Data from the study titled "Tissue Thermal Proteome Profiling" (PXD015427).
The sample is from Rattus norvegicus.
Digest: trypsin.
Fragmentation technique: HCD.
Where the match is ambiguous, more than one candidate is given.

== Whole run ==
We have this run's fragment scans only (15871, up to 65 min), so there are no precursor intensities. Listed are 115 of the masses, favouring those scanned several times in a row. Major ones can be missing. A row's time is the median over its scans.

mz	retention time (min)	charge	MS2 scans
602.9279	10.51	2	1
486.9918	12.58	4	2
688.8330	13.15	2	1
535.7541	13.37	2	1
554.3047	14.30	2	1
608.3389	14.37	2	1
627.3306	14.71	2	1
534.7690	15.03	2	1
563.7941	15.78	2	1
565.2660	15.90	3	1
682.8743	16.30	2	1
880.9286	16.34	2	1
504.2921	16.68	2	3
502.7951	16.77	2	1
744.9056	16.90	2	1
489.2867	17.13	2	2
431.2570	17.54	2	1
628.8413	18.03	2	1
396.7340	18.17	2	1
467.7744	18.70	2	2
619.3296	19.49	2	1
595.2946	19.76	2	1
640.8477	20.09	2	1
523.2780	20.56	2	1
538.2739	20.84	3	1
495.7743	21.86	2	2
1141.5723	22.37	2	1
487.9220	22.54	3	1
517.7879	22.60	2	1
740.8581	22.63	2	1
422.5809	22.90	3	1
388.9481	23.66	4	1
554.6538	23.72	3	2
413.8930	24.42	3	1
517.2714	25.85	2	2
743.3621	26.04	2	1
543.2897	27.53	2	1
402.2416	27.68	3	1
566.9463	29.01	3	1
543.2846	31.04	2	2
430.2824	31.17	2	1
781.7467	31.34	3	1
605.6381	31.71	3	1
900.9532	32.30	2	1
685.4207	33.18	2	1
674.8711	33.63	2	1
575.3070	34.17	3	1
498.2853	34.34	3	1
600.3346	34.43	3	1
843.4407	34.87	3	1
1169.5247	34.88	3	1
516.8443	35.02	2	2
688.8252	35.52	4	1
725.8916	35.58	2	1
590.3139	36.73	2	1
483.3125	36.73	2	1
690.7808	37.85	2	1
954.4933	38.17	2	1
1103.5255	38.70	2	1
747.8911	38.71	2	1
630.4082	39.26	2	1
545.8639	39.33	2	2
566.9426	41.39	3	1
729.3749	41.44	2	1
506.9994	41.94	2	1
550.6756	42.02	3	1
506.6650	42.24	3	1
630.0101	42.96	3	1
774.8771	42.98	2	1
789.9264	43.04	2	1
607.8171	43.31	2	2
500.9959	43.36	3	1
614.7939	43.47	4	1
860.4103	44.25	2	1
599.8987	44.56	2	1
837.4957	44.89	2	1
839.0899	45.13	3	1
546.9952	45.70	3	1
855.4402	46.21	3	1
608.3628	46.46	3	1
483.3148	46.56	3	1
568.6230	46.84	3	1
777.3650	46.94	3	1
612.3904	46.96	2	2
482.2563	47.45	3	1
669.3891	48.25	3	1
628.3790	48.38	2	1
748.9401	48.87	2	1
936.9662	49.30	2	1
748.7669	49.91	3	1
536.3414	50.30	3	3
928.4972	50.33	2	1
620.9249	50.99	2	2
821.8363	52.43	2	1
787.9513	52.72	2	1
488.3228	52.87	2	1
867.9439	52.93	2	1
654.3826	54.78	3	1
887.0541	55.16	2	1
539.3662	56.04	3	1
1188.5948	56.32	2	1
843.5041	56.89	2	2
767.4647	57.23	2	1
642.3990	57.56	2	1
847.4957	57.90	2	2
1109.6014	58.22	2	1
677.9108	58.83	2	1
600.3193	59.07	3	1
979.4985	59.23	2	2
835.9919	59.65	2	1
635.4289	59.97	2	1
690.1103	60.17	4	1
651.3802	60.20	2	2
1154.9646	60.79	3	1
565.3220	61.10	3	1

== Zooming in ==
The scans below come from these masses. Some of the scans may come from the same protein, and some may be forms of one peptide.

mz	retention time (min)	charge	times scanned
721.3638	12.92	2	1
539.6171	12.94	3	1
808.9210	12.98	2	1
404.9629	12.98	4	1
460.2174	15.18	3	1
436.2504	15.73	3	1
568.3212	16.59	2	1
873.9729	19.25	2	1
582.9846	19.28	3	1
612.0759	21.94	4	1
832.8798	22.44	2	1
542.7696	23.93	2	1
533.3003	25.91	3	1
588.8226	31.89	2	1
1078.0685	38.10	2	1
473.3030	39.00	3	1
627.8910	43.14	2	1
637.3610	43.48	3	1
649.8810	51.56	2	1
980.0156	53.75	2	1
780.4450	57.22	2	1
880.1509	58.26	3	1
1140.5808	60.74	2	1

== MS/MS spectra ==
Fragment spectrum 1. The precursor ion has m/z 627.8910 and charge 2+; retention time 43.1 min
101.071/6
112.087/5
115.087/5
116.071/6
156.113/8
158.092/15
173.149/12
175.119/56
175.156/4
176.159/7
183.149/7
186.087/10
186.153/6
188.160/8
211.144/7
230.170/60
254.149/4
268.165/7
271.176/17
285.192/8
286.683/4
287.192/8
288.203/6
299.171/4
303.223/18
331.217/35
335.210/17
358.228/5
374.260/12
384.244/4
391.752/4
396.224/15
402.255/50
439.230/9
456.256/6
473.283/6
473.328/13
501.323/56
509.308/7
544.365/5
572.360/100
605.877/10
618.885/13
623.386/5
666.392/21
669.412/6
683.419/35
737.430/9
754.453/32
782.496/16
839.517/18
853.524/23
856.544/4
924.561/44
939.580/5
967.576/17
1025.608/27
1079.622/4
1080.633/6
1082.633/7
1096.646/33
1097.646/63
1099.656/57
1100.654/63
Fragment annotation:
mz,ion
175.12,y1 +R
288.20,y2 +L
473.28,y4 +GQ
683.42,y6 +PL
754.45,y7 +A
853.52,y8 +V
924.56,y9 +A
331.22,b1 +(tmt)-T
402.26,b2 +A
501.32,b3 +V
572.36,b4 +A
669.41,b5 +P
782.50,b6 +L
839.52,b7 +G
967.58,b8 +Q
158.09,y1-17
271.18,y2-17
456.26,y4-17
666.39,y6-17
737.43,y7-17
384.24,b2-18
303.22,a1
374.26,a2
473.33,a3
544.37,a4
939.58,a8
618.89,parent-18(2+)
183.15,internal PL-28
186.09,internal GQ
211.14,internal PL
268.17,internal VAP
299.17,internal LGQ
396.22,internal PLGQ
509.31,internal PLGQL
101.07,immonium Q
112.09,immonium R-17
230.17,tag ion
Peptide call: (tmt)-TAVAPLGQLR (0.99)

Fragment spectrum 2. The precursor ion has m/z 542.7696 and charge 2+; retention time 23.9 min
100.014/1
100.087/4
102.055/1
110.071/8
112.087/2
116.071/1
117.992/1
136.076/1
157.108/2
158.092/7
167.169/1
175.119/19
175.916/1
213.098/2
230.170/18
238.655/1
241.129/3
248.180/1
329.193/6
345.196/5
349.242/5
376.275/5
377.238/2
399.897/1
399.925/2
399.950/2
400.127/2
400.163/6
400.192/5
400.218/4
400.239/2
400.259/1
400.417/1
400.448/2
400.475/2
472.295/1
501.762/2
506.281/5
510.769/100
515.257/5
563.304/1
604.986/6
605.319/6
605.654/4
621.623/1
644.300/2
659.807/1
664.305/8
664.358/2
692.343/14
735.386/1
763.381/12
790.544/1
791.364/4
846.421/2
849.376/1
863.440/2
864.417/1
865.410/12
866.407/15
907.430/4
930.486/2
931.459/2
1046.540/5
Fragment annotation:
mz,ion
175.12,y1 +R
377.24,b1 +(tmt)-F
506.28,b2 +E
563.30,b3 +G
692.34,b4 +E
763.38,b5 +A
157.11,y1-18
158.09,y1-17
329.19,y3-64
515.26,y5-64
644.30,y6-64
846.42,b6-64
349.24,a1
735.39,a5
510.77,parent-64(2+)
102.06,immonium E
112.09,immonium R-17
230.17,tag ion
Peptide call: (tmt)-FEGEAM(ox)R (0.99)

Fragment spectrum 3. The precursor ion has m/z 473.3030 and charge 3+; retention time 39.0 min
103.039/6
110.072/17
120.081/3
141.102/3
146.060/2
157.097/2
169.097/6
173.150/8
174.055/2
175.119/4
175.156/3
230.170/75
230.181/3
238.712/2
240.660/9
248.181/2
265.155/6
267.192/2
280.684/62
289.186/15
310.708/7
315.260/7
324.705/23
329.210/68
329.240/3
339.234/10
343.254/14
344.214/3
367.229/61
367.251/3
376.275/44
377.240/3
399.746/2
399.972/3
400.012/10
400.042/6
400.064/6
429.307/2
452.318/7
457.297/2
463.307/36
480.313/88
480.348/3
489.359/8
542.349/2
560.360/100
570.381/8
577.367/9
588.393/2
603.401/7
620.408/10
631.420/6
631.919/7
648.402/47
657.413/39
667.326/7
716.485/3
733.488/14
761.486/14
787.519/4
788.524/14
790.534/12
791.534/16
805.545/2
Fragment annotation:
mz,ion
376.28,y1 +K(tmt)
463.31,y2 +S
560.36,y3 +P
280.68,y3(2+)
657.41,y4 +P
329.21,y4(2+)
367.23,b1 +(tmt)-H
480.31,b2 +L
240.66,b2(2+)
577.37,b3 +P
289.19,b3(2+)
648.40,b4 +A
324.71,b4(2+)
761.49,b5 +L
542.35,y3-18
377.24,y5-17(2+)
339.23,a1
452.32,a2
620.41,a4
733.49,a5
141.10,internal PA-28
169.10,internal PA
110.07,immonium H
230.17,tag ion
Peptide call: (tmt)-HLPALPPSK(tmt) (0.99)

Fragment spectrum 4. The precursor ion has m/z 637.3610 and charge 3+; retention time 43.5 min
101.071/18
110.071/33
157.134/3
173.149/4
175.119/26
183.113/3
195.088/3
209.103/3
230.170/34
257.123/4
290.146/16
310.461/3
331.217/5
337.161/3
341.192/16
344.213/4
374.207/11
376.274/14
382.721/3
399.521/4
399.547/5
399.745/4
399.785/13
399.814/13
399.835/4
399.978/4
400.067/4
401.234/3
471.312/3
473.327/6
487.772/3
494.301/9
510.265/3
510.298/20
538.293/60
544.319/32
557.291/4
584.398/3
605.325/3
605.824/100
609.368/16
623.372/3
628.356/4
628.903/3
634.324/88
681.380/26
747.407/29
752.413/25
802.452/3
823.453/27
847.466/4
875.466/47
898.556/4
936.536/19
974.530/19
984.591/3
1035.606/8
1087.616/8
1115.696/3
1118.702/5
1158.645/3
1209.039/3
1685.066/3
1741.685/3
Fragment annotation:
mz,ion
175.12,y1 +R
544.32,y5
681.38,y6 +H
341.19,y6(2+)
752.41,y7 +A
823.45,y8 +A
936.54,y9 +L
1035.61,y10 +V
331.22,b1 +(tmt)-T
634.32,b4 +STD
747.41,b5 +L
875.47,b6 +Q
974.53,b7 +V
1087.62,b8 +L
1158.65,b9 +A
847.47,a6
195.09,internal HG
209.10,internal AH
257.12,internal GAQ
337.16,internal AAHG
101.07,immonium Q
110.07,immonium H
230.17,tag ion
Peptide call: (tmt)-TSTDLQVLAAHGAQIR (0.99)

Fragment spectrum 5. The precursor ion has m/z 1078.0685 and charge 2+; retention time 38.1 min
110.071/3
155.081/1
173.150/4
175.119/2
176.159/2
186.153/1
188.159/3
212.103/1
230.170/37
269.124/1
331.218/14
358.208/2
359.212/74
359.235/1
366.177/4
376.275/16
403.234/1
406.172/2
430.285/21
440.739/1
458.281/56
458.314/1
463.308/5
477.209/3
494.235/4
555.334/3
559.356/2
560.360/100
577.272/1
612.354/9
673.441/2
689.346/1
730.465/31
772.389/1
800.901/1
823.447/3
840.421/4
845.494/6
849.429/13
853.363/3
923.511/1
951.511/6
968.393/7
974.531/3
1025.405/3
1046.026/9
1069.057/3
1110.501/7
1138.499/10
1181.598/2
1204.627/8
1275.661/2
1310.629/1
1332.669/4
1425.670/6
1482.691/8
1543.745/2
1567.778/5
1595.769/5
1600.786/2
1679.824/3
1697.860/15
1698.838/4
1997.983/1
Fragment annotation:
mz,ion
376.28,y1 +K(tmt)
463.31,y2 +S
560.36,y3 +P
673.44,y4 +I
730.47,y5 +G
845.49,y6 +D
974.53,y7 +E
1204.63,y9 +TE
1275.66,y10 +A
1332.67,y11 +G
772.39,y13(2+) +PN
1600.79,y14 +G
800.90,y14(2+)
1697.86,y15 +P
849.43,y15(2+)
359.21,b1 +(tmt)-E
458.28,b2 +V
555.33,b3 +P
612.35,b4 +G
823.45,b6 +PN
951.51,b8 +GA
1181.60,b10 +TE
1310.63,b11 +E
1425.67,b12 +D
1482.69,b13 +G
1595.77,b14 +I
1679.82,y15-18
840.42,y15-18(2+)
331.22,a1
430.29,a2
923.51,a8
1567.78,a14
1069.06,parent-18(2+)
155.08,internal PG
212.10,internal PN
269.12,internal GPN
366.18,internal PGPN
494.24,internal PGPNGA
230.17,tag ion
Peptide call: (tmt)-EVPGPNGATEEDGIPSK(tmt) (0.99)

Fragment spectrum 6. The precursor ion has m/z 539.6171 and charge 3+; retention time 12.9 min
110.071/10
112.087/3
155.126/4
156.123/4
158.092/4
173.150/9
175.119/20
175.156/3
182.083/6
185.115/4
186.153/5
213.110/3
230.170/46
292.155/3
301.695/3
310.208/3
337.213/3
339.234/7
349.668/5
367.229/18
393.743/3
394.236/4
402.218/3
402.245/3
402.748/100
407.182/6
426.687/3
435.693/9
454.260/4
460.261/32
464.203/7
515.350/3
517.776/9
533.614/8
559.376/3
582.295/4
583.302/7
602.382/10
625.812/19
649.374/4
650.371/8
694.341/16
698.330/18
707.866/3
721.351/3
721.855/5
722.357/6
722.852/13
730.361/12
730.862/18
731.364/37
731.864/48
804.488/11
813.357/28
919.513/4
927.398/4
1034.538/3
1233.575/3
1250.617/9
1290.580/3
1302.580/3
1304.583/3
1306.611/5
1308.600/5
Fragment annotation:
mz,ion
175.12,y1 +R
310.21,y3(2+) +SK(tmt)
804.49,y6 +GGA
402.75,y6(2+)
919.51,y7 +D
460.26,y7(2+)
1034.54,y8 +D
517.78,y8(2+)
582.30,y9(2+) +E
1250.62,y10 +S
625.81,y10(2+)
367.23,b1 +(tmt)-H
454.26,b2 +S
583.30,b3 +E
292.16,b3(2+)
698.33,b4 +D
349.67,b4(2+)
813.36,b5 +D
407.18,b5(2+)
435.69,b6(2+) +G
927.40,b7 +G
464.20,b7(2+)
158.09,y1-17
515.35,y2-17
602.38,y3-17
301.70,y3-17(2+)
337.21,y4-17(2+)
393.74,y6-18(2+)
394.24,y6-17(2+)
426.69,b6-18(2+)
339.23,a1
533.61,parent-18(3+)
110.07,immonium H
112.09,immonium R-17
230.17,tag ion
Peptide call: (tmt)-HSEDDGGASK(tmt)R (0.99)

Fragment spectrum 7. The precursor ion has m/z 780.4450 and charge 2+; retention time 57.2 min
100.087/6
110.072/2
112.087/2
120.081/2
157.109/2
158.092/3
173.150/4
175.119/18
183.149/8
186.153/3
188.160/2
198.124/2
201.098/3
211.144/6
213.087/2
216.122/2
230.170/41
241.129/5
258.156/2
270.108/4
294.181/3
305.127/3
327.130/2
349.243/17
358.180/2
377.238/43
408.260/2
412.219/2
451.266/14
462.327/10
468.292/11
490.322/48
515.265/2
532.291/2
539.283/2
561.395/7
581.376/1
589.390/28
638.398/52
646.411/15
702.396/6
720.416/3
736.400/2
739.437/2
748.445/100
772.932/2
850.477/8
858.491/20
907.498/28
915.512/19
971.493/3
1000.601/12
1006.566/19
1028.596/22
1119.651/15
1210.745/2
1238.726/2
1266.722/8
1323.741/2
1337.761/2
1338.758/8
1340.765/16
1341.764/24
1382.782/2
Fragment annotation:
mz,ion
175.12,y1 +R
532.29,y4 +PIM(ox)
702.40,y6 +GI
971.49,y9 +GPD
377.24,b1 +(tmt)-F
490.32,b2 +L
589.39,b3 +V
646.41,b4 +G
858.49,b6 +PD
915.51,b7 +G
1028.60,b8 +I
1238.73,b10 +PI
157.11,y1-18
158.09,y1-17
258.16,y2-64
305.13,y2-17
468.29,y4-64
515.27,y4-17
581.38,y5-64
638.40,y6-64
850.48,y8-64
907.50,y9-64
1006.57,y10-64
1119.65,y11-64
349.24,a1
462.33,a2
561.40,a3
1000.60,a8
1210.75,a10
748.45,parent-64(2+)
270.11,internal GPD
327.13,internal GPDG
358.18,internal PIM(ox)
112.09,immonium R-17
120.08,immonium F
230.17,tag ion
Peptide call: (tmt)-FLVGPDGIPIM(ox)R (0.99)

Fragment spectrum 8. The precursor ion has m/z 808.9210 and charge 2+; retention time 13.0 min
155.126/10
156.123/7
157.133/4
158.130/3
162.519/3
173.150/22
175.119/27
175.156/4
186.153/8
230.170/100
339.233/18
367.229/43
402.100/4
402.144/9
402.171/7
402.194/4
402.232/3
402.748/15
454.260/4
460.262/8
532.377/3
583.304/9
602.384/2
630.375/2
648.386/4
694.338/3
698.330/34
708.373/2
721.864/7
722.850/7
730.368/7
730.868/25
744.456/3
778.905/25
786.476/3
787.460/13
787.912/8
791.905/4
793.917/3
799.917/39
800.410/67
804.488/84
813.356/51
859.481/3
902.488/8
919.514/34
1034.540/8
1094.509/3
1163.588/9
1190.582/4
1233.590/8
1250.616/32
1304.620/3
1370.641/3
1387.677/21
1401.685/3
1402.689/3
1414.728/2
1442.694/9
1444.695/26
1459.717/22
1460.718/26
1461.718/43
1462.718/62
The same neutral mass as scan 6, at another charge and at about the same time. The peaks in common include scan 6's b5, y1, y6, y6(2+), y7, y7(2+), y8 and y10.
Fragment annotation:
mz,ion
175.12,y1 +R
532.38,y2 +K(tmt)
804.49,y6
402.75,y6(2+)
919.51,y7 +D
460.26,y7(2+)
1034.54,y8 +D
1163.59,y9 +E
1250.62,y10 +S
367.23,b1 +(tmt)-H
454.26,b2 +S
583.30,b3 +E
698.33,b4 +D
813.36,b5 +D
721.86,b10(2+)
602.38,y3-17
786.48,y6-18
787.46,y6-17
902.49,y7-17
1233.59,y10-17
339.23,a1
799.92,parent-18(2+)
800.41,parent-17(2+)
230.17,tag ion
Peptide call: (tmt)-HSEDDGGASK(tmt)R (0.99)

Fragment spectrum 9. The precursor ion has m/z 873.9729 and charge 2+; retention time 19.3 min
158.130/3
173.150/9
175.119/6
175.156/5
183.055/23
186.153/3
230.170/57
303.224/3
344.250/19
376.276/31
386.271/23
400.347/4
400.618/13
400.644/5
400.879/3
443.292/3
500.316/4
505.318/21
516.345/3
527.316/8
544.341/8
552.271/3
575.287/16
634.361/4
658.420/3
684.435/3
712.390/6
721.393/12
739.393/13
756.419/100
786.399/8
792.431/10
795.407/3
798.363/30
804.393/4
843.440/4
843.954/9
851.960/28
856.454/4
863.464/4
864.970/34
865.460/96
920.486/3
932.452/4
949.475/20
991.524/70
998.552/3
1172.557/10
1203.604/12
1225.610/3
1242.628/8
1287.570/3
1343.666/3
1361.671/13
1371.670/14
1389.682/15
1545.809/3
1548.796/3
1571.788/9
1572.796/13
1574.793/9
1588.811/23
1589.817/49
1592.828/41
Fragment annotation:
mz,ion
376.28,y1 +K(tmt)
505.32,y2 +E
634.36,y3 +E
721.39,y4 +S
792.43,y5 +A
863.46,y6 +A
920.49,y7 +G
991.52,y8 +A
1203.60,y10 +PD
1361.67,y12 +GT
386.27,b1 +(tmt)-R
443.29,b2 +G
544.34,b3 +T
756.42,b5 +PD
1242.63,b11
1371.67,b12 +E
1343.67,y12-18
527.32,b3-17
739.39,b5-17
1225.61,b11-17
516.35,a3
864.97,parent-18(2+)
865.46,parent-17(2+)
230.17,tag ion
Peptide call: (tmt)-RGTPDAGAASEEK(tmt) (0.99)

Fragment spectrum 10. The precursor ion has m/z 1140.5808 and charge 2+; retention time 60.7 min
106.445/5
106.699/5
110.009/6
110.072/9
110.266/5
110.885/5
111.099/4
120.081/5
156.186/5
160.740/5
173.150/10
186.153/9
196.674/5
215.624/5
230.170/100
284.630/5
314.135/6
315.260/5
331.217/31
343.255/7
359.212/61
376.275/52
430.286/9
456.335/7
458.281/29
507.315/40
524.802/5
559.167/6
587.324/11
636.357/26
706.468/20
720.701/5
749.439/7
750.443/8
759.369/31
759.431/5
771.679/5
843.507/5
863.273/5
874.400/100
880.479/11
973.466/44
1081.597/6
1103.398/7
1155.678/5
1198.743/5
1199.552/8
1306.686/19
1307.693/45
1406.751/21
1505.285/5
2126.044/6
Fragment annotation: none
Peptide call: no confident match
Part of the spectrum fits: (tmt)-EVEGDDVPESIMLEMK(tmt) [z=2] - y1 376.28, b2 458.28, y2 507.32, b3 587.32, y3 636.36, y4 749.44, b5 759.37, b6 874.40, y5 880.48, b7 973.47

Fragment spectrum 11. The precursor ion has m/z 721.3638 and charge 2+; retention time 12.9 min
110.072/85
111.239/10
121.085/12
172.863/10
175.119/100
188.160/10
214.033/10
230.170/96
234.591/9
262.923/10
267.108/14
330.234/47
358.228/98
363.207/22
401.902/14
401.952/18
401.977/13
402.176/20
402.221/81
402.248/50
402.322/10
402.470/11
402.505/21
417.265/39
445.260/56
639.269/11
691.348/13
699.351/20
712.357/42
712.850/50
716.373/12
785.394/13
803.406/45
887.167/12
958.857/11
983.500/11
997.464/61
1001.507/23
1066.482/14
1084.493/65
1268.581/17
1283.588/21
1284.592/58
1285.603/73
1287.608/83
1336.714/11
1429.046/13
Fragment annotation:
mz,ion
175.12,y1 +R
997.46,y9
1084.49,y10 +S
358.23,b1 +(tmt)-Q
445.26,b2 +S
716.37,b5 +PSS
803.41,b6 +S
1001.51,b8 +PT
1066.48,y10-18
699.35,b5-17
785.39,b6-18
983.50,b8-18
330.23,a1
417.27,a2
712.36,parent-18(2+)
712.85,parent-17(2+)
267.11,internal HE
110.07,immonium H
230.17,tag ion
Peptide call: (tmt)-QSPSSSPTHER (0.99)

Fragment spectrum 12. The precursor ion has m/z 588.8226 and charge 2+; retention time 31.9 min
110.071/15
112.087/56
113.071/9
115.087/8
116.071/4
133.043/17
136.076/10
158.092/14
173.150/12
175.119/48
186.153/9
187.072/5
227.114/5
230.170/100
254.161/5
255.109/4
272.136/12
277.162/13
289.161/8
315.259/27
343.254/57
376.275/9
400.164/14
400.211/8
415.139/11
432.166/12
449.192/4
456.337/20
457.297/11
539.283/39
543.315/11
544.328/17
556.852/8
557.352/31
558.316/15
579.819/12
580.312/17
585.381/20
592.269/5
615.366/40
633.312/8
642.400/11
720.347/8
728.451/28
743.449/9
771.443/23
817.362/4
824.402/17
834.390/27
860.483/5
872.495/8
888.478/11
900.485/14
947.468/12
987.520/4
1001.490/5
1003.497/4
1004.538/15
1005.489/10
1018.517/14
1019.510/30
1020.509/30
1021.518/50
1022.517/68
Fragment annotation:
mz,ion
175.12,y1 +R
289.16,y2 +N
449.19,y3 +C(cam)
633.31,y5 +AL
720.35,y6 +S
834.39,y7 +N
343.25,b1 +(tmt)-L
457.30,b2 +N
544.33,b3 +S
615.37,b4 +A
728.45,b5 +L
888.48,b6 +C(cam)
158.09,y1-17
272.14,y2-17
432.17,y3-17
817.36,y7-17
315.26,a1
860.48,a6
579.82,parent-18(2+)
580.31,parent-17(2+)
112.09,immonium R-17
133.04,immonium C(cam)
230.17,tag ion
Peptide call: (tmt)-LNSALC(cam)NR (0.99)

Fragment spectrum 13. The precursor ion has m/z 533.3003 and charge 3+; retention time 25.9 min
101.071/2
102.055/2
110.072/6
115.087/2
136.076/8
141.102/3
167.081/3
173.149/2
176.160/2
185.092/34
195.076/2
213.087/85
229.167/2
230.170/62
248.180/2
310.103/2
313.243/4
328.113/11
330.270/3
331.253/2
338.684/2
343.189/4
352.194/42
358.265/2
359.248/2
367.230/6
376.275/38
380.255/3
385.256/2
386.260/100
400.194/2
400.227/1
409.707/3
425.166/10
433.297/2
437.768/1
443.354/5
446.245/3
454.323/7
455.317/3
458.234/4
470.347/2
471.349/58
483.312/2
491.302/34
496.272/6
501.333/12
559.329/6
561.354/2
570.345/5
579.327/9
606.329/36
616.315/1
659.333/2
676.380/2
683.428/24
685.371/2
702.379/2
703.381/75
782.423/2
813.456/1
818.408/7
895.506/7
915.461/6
Fragment annotation:
mz,ion
376.28,y1 +K(tmt)
491.30,y2 +D
606.33,y3 +D
703.38,y4 +P
352.19,y4(2+)
818.41,y5 +D
409.71,y5(2+)
915.46,y6 +P
458.23,y6(2+)
471.35,b2 +LK(tmt)
683.43,b4 +PD
895.51,b6 +PD
358.27,y1-18
359.25,y1-17
685.37,y4-18
343.19,y4-18(2+)
454.32,b2-17
443.35,a2
185.09,internal PD-28
213.09,internal PD
328.11,internal DPD
425.17,internal PDPD
455.32,internal K(tmt)P
570.35,internal K(tmt)PD
230.17,tag ion
Peptide call: LK(tmt)PDPDPDDK(tmt) (0.99)

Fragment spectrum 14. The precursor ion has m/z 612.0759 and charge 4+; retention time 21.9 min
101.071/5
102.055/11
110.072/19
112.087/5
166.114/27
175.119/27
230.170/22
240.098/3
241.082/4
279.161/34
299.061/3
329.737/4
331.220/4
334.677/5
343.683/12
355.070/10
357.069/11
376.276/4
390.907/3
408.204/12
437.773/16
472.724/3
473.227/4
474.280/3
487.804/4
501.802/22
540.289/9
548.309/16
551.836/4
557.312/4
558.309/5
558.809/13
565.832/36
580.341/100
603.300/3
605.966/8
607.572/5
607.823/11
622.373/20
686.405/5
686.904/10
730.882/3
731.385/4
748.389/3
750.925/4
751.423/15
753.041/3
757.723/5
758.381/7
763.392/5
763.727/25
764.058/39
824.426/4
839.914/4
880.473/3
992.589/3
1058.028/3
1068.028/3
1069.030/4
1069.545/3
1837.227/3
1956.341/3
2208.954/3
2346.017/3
Fragment annotation:
mz,ion
175.12,y1 +R
331.22,y2 +R
166.11,y2(2+)
557.31,y4 +PE
279.16,y4(2+)
343.68,y5(2+) +E
408.20,y6(2+) +E
472.72,y7(2+) +E
329.74,b2(2+) +(tmt)-AK(tmt)
437.77,b4(2+) +SE
501.80,b5(2+) +Q
565.83,b6(2+) +Q
622.37,b7(2+) +L
686.41,b8(2+) +Q
750.93,b9(2+) +E
540.29,y4-17
334.68,y5-18(2+)
607.57,parent-17(4+)
101.07,immonium Q
102.06,immonium E
112.09,immonium R-17
230.17,tag ion
473.23,y7(2+) M+1
607.82,parent-17(4+) M+1
686.90,b8(2+) M+1
751.42,b9(2+) M+1
Peptide call: (tmt)-AK(tmt)SEQQLQEEEEPERR with an M+1 precursor (0.99)

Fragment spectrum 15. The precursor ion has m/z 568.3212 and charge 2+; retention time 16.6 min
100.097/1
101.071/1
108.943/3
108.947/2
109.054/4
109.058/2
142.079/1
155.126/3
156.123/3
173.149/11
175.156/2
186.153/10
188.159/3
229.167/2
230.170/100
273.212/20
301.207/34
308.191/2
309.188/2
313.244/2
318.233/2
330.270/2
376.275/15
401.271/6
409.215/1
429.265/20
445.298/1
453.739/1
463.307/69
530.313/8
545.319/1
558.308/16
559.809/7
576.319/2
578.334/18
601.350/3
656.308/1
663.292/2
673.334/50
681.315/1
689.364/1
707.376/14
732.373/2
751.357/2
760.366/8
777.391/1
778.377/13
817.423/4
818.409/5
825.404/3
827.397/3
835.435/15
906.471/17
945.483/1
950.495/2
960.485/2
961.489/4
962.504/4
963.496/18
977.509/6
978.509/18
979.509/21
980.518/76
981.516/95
Fragment annotation:
mz,ion
376.28,y1 +K(tmt)
463.31,y2 +S
578.33,y3 +D
707.38,y4 +E
835.44,y6 +AG
301.21,b1 +(tmt)-A
429.27,b3 +AG
558.31,b4 +E
673.33,b5 +D
760.37,b6 +S
445.30,y2-18
689.36,y4-18
817.42,y6-18
818.41,y6-17
409.22,y6-18(2+)
273.21,a1
401.27,a3
530.31,a4
732.37,a6
559.81,parent-17(2+)
230.17,tag ion
Peptide call: (tmt)-AAGEDSK(tmt) (0.70)

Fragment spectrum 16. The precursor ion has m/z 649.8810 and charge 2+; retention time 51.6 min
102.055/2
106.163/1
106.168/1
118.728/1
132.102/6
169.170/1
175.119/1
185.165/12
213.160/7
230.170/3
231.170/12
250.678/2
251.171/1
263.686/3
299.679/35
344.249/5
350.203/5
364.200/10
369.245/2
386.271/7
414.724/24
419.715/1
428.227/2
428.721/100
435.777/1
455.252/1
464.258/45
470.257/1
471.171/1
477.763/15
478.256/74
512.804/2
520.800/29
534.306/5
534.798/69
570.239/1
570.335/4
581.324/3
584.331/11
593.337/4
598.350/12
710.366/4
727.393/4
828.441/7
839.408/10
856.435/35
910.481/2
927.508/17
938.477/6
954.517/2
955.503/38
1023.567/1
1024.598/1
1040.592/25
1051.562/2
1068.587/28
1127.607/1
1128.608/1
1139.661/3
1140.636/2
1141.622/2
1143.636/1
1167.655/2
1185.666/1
Fragment annotation:
mz,ion
132.10,y1 +L
231.17,y2 +V
386.27,b1 +(tmt)-R
598.35,b3 +PD
727.39,b4 +E
364.20,b4(2+)
856.44,b5 +E
428.72,b5(2+)
955.50,b6 +V
478.26,b6(2+)
1068.59,b7 +L
534.80,b7(2+)
1167.66,b8 +V
584.33,b8(2+)
213.16,y2-18
581.32,b3-17
710.37,b4-17
839.41,b5-17
419.72,b5-18(2+)
938.48,b6-17
1051.56,b7-17
828.44,a5
927.51,a6
1040.59,a7
1139.66,a8
471.17,internal PDEE
570.24,internal PDEEV
102.06,immonium E
230.17,tag ion
Peptide call: (tmt)-RPDEEVLVL (0.99)

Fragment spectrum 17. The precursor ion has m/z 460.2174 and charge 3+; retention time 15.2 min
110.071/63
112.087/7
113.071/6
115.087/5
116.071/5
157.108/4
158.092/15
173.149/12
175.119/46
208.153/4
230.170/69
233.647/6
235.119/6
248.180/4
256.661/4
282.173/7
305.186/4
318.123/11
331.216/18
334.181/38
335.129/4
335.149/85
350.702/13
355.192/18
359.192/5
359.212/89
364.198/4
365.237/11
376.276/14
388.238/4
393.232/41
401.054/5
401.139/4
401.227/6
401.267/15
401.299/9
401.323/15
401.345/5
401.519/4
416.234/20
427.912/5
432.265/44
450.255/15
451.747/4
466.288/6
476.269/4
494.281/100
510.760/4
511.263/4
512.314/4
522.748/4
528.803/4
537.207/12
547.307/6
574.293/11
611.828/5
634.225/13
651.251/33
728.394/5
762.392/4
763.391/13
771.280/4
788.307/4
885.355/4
Fragment annotation:
mz,ion
175.12,y1 +R
335.15,y2 +C(cam)
537.21,y4 +SD
651.25,y5 +N
788.31,y6 +H
885.36,y7 +P
393.23,b1 +(tmt)-Y
494.28,b2 +T
728.39,b4 +PH
522.75,b7(2+) +NSD
157.11,y1-18
158.09,y1-17
318.12,y2-17
634.23,y5-17
771.28,y6-17
476.27,b2-18
365.24,a1
466.29,a2
235.12,internal PH
110.07,immonium H
112.09,immonium R-17
230.17,tag ion
Peptide call: (tmt)-YTPHNSDC(cam)R (0.99)

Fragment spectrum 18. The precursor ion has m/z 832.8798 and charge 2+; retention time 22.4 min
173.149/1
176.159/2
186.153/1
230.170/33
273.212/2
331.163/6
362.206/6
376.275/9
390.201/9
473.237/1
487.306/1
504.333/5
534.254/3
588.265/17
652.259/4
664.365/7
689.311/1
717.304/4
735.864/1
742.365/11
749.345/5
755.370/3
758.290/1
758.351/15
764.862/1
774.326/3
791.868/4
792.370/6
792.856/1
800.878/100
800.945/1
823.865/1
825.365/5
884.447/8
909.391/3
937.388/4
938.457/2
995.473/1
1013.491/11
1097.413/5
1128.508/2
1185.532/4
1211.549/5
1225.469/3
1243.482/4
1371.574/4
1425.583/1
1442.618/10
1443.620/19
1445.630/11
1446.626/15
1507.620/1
Fragment annotation:
mz,ion
376.28,y1 +K(tmt)
504.33,y2 +Q
664.37,y3 +C(cam)
884.45,y5 +GY
1013.49,y6 +E
1128.51,y7 +D
390.20,b1 +(tmt)-C(cam)
652.26,b3 +M(ox)D
487.31,y2-17
995.47,y6-18
1211.55,y8-64
473.24,b2-64
588.27,b3-64
717.30,b4-64
774.33,b5-64
937.39,b6-64
362.21,a1
800.88,parent-64(2+)
823.87,parent-18(2+)
230.17,tag ion
Peptide call: (tmt)-C(cam)M(ox)DEGYC(cam)QK(tmt) (0.99)

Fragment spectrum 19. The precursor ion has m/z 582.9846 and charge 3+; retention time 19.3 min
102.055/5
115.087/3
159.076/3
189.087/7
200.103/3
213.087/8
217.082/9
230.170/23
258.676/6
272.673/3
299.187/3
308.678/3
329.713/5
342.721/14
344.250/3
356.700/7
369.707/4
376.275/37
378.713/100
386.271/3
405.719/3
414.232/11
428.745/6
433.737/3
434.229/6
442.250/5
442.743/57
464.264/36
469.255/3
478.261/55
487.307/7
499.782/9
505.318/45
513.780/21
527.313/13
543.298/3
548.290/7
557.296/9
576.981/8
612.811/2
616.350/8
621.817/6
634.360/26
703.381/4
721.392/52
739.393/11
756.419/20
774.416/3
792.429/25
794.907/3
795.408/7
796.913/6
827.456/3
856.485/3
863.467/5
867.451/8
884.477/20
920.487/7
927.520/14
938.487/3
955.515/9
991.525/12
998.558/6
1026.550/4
The same neutral mass as scan 9, at another charge and at about the same time. The peaks in common include scan 9's y1, y2, y3, y4, y5, y6, y7 and y8.
Fragment annotation:
mz,ion
376.28,y1 +K(tmt)
505.32,y2 +E
634.36,y3 +E
721.39,y4 +S
792.43,y5 +A
863.47,y6 +A
920.49,y7 +G
991.53,y8 +A
386.27,b1 +(tmt)-R
272.67,b3(2+) +GT
756.42,b5 +PD
378.71,b5(2+)
827.46,b6 +A
414.23,b6(2+)
884.48,b7 +G
442.74,b7(2+)
955.52,b8 +A
478.26,b8(2+)
1026.55,b9 +A
513.78,b9(2+)
557.30,b10(2+) +S
621.82,b11(2+) +E
487.31,y2-18
616.35,y3-18
308.68,y3-18(2+)
703.38,y4-18
774.42,y5-18
527.31,b3-17
739.39,b5-17
369.71,b5-18(2+)
405.72,b6-17(2+)
867.45,b7-17
433.74,b7-18(2+)
434.23,b7-17(2+)
938.49,b8-17
469.26,b8-18(2+)
548.29,b10-18(2+)
612.81,b11-18(2+)
856.49,a7
927.52,a8
998.56,a9
576.98,parent-18(3+)
159.08,internal GT
189.09,internal SE-28
200.10,internal AGA
213.09,internal PD
217.08,internal SE
102.06,immonium E
230.17,tag ion
Peptide call: (tmt)-RGTPDAGAASEEK(tmt) (0.99)

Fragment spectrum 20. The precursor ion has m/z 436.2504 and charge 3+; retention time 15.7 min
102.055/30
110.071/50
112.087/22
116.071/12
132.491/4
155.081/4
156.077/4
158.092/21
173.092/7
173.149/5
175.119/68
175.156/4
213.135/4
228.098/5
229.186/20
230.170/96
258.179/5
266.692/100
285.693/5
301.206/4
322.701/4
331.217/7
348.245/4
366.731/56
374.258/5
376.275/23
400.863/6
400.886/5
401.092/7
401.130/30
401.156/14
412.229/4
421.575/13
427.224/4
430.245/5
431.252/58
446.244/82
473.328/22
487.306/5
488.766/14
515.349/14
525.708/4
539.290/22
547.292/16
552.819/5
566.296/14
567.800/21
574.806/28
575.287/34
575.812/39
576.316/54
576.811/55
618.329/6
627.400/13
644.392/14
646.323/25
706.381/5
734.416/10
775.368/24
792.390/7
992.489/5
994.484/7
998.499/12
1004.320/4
Fragment annotation:
mz,ion
175.12,y1 +R
266.69,y2(2+) +K(tmt)
366.73,y4(2+) +AE
431.25,y5(2+) +E
488.77,y6(2+) +D
331.22,b1 +(tmt)-T
446.24,b2 +D
575.29,b3 +E
646.32,b4 +A
775.37,b5 +E
158.09,y1-17
515.35,y2-17
258.18,y2-17(2+)
644.39,y3-17
322.70,y3-17(2+)
547.29,a3
618.33,a4
430.25,parent-18(3+)
487.31,internal EK(tmt)
102.06,immonium E
112.09,immonium R-17
230.17,tag ion
Peptide call: (tmt)-TDEAEK(tmt)R (0.98)

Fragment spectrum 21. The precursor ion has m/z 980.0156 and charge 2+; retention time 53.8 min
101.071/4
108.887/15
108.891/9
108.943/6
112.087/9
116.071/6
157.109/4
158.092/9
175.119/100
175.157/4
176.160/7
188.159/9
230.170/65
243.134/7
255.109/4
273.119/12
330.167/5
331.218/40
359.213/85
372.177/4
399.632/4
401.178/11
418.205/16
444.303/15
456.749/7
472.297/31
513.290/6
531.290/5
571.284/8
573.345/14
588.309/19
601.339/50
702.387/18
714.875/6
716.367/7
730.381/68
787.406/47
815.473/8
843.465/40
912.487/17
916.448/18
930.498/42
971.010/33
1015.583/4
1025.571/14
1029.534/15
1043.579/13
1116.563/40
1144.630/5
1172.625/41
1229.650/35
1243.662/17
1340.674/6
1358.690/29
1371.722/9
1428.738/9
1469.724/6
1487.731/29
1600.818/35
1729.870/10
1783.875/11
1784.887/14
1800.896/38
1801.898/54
Fragment annotation:
mz,ion
175.12,y1 +R
418.21,y4 +GAD
531.29,y5 +I
588.31,y6 +G
716.37,y7 +Q
787.41,y8 +A
916.45,y9 +E
1029.53,y10 +L
1116.56,y11 +S
1229.65,y12 +L
1358.69,y13 +E
1487.73,y14 +E
1600.82,y15 +L
359.21,b1 +(tmt)-E
472.30,b2 +L
601.34,b3 +E
730.38,b4 +E
843.47,b5 +L
930.50,b6 +S
1043.58,b7 +L
1172.63,b8 +E
1243.66,b9 +A
1371.72,b10 +Q
1428.74,b11 +G
157.11,y1-18
158.09,y1-17
273.12,y2-17
401.18,y4-17
571.28,y6-17
1340.67,y13-18
1469.72,y14-18
912.49,b6-18
1025.57,b7-18
331.22,a1
444.30,a2
573.35,a3
702.39,a4
815.47,a5
1015.58,a7
1144.63,a8
971.01,parent-18(2+)
243.13,internal LE
330.17,internal ELS
372.18,internal LEE
101.07,immonium Q
112.09,immonium R-17
230.17,tag ion
Peptide call: (tmt)-ELEELSLEAQGIGADR (0.99)

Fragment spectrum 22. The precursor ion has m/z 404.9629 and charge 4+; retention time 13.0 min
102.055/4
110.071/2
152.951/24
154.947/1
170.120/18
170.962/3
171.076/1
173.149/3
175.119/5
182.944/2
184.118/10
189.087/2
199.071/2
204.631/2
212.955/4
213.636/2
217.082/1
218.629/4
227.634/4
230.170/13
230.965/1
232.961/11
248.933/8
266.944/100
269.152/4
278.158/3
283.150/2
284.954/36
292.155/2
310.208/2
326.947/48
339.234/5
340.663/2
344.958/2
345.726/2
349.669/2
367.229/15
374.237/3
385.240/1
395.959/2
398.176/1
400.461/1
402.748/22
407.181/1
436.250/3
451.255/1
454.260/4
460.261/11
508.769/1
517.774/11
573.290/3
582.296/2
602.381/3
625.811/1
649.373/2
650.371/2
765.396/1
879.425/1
The same neutral mass as scan 8, at another charge and at about the same time. Shared peaks include that scan's b1, b2, y1, y6(2+) and y7(2+).
Fragment annotation:
mz,ion
175.12,y1 +R
310.21,y3(2+) +SK(tmt)
345.73,y4(2+) +A
374.24,y5(2+) +G
402.75,y6(2+) +G
460.26,y7(2+) +D
517.77,y8(2+) +D
582.30,y9(2+) +E
625.81,y10(2+) +S
367.23,b1 +(tmt)-H
184.12,b1(2+)
454.26,b2 +S
227.63,b2(2+)
292.16,b3(2+) +E
349.67,b4(2+) +D
407.18,b5(2+) +D
602.38,y3-17
451.26,y7-18(2+)
508.77,y8-18(2+)
573.29,y9-18(2+)
436.25,b2-18
218.63,b2-18(2+)
283.15,b3-18(2+)
340.66,b4-18(2+)
398.18,b5-18(2+)
339.23,a1
400.46,parent-18(4+)
102.06,immonium E
110.07,immonium H
230.17,tag ion
Peptide call: (tmt)-HSEDDGGASK(tmt)R (0.90)

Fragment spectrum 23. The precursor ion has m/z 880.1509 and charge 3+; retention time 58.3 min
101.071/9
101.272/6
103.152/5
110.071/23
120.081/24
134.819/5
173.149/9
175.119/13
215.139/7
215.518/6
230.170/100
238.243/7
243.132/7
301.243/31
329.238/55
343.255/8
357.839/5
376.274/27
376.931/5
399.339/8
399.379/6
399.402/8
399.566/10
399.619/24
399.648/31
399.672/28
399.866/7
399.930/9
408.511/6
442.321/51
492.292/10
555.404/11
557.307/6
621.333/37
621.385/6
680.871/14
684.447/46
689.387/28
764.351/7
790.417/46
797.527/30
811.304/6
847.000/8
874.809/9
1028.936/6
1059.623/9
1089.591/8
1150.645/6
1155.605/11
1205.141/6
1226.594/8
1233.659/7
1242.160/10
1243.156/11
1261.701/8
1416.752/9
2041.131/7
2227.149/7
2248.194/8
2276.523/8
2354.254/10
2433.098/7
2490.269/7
Fragment annotation:
mz,ion
175.12,y1 +R
492.29,y4 +FLG
621.33,y5 +E
1150.65,y8 +GK(tmt)D
689.39,y10(2+) +QV
790.42,y12(2+) +SD
1155.61,y18(2+)
329.24,b1 +(tmt)-V
442.32,b2 +I
555.40,b3 +I
684.45,b4 +E
797.53,b5 +L
1059.62,b7 +FD
680.87,y10-17(2+)
301.24,a1
215.14,internal IE-28
243.13,internal IE
101.07,immonium Q
120.08,immonium F
230.17,tag ion
Peptide call: (tmt)-VIIELFDSDQVGK(tmt)DEFLGR (0.99)

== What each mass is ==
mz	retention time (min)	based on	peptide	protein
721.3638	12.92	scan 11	(tmt)-QSPSSSPTHER	Pcyt1a
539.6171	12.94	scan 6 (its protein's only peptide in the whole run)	(tmt)-HSEDDGGASK(tmt)R	Rnmt (rests on one peptide)
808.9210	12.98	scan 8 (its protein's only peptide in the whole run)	(tmt)-HSEDDGGASK(tmt)R	Rnmt (rests on one peptide)
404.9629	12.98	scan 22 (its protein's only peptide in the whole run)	(tmt)-HSEDDGGASK(tmt)R	Rnmt (rests on one peptide)
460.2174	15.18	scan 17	(tmt)-YTPHNSDC(cam)R	Card19
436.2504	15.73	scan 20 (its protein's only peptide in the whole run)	(tmt)-TDEAEK(tmt)R	Phf12 (rests on one peptide)
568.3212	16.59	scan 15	(tmt)-AAGEDSK(tmt) (uncertain)	-
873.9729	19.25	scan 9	(tmt)-RGTPDAGAASEEK(tmt)	Eif5b
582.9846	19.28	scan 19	(tmt)-RGTPDAGAASEEK(tmt)	Eif5b
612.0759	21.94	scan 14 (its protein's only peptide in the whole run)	(tmt)-AK(tmt)SEQQLQEEEEPERR with an M+1 precursor	Ralbp1 (rests on one peptide)
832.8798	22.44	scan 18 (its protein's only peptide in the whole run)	(tmt)-C(cam)M(ox)DEGYC(cam)QK(tmt)	Grn (rests on one peptide)
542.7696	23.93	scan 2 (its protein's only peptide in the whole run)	(tmt)-FEGEAM(ox)R	Sat2 (rests on one peptide)
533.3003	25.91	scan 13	LK(tmt)PDPDPDDK(tmt)	Psme3ip1
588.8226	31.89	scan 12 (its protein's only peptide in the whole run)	(tmt)-LNSALC(cam)NR	Birc6 (rests on one peptide)
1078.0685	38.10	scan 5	(tmt)-EVPGPNGATEEDGIPSK(tmt)	Pcyt1a
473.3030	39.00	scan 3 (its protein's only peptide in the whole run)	(tmt)-HLPALPPSK(tmt)	Slco2a1 (rests on one peptide)
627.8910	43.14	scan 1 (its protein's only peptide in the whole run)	(tmt)-TAVAPLGQLR	Tmppe (rests on one peptide)
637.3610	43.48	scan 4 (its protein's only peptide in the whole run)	(tmt)-TSTDLQVLAAHGAQIR	Pld4 (rests on one peptide)
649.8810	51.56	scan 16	(tmt)-RPDEEVLVL	Eif5b
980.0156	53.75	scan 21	(tmt)-ELEELSLEAQGIGADR	Eif5b
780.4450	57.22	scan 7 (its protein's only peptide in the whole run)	(tmt)-FLVGPDGIPIM(ox)R	Gpx3 (rests on one peptide)
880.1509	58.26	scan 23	(tmt)-VIIELFDSDQVGK(tmt)DEFLGR	Myof
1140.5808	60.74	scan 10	unlabelled	-

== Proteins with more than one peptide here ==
- Scans 5 and 11: 2 peptides of Choline-phosphate cytidylyltransferase A (Pcyt1a, P19836). These scans cover residues 17-33 and 318-328 of its 367 residues.
- Scans 9, 16, 19 and 21: 3 peptides of Eukaryotic translation initiation factor 5B (Eif5b, B2GUV7). These scans cover residues 61-76 and 276-297 of its 1216 residues.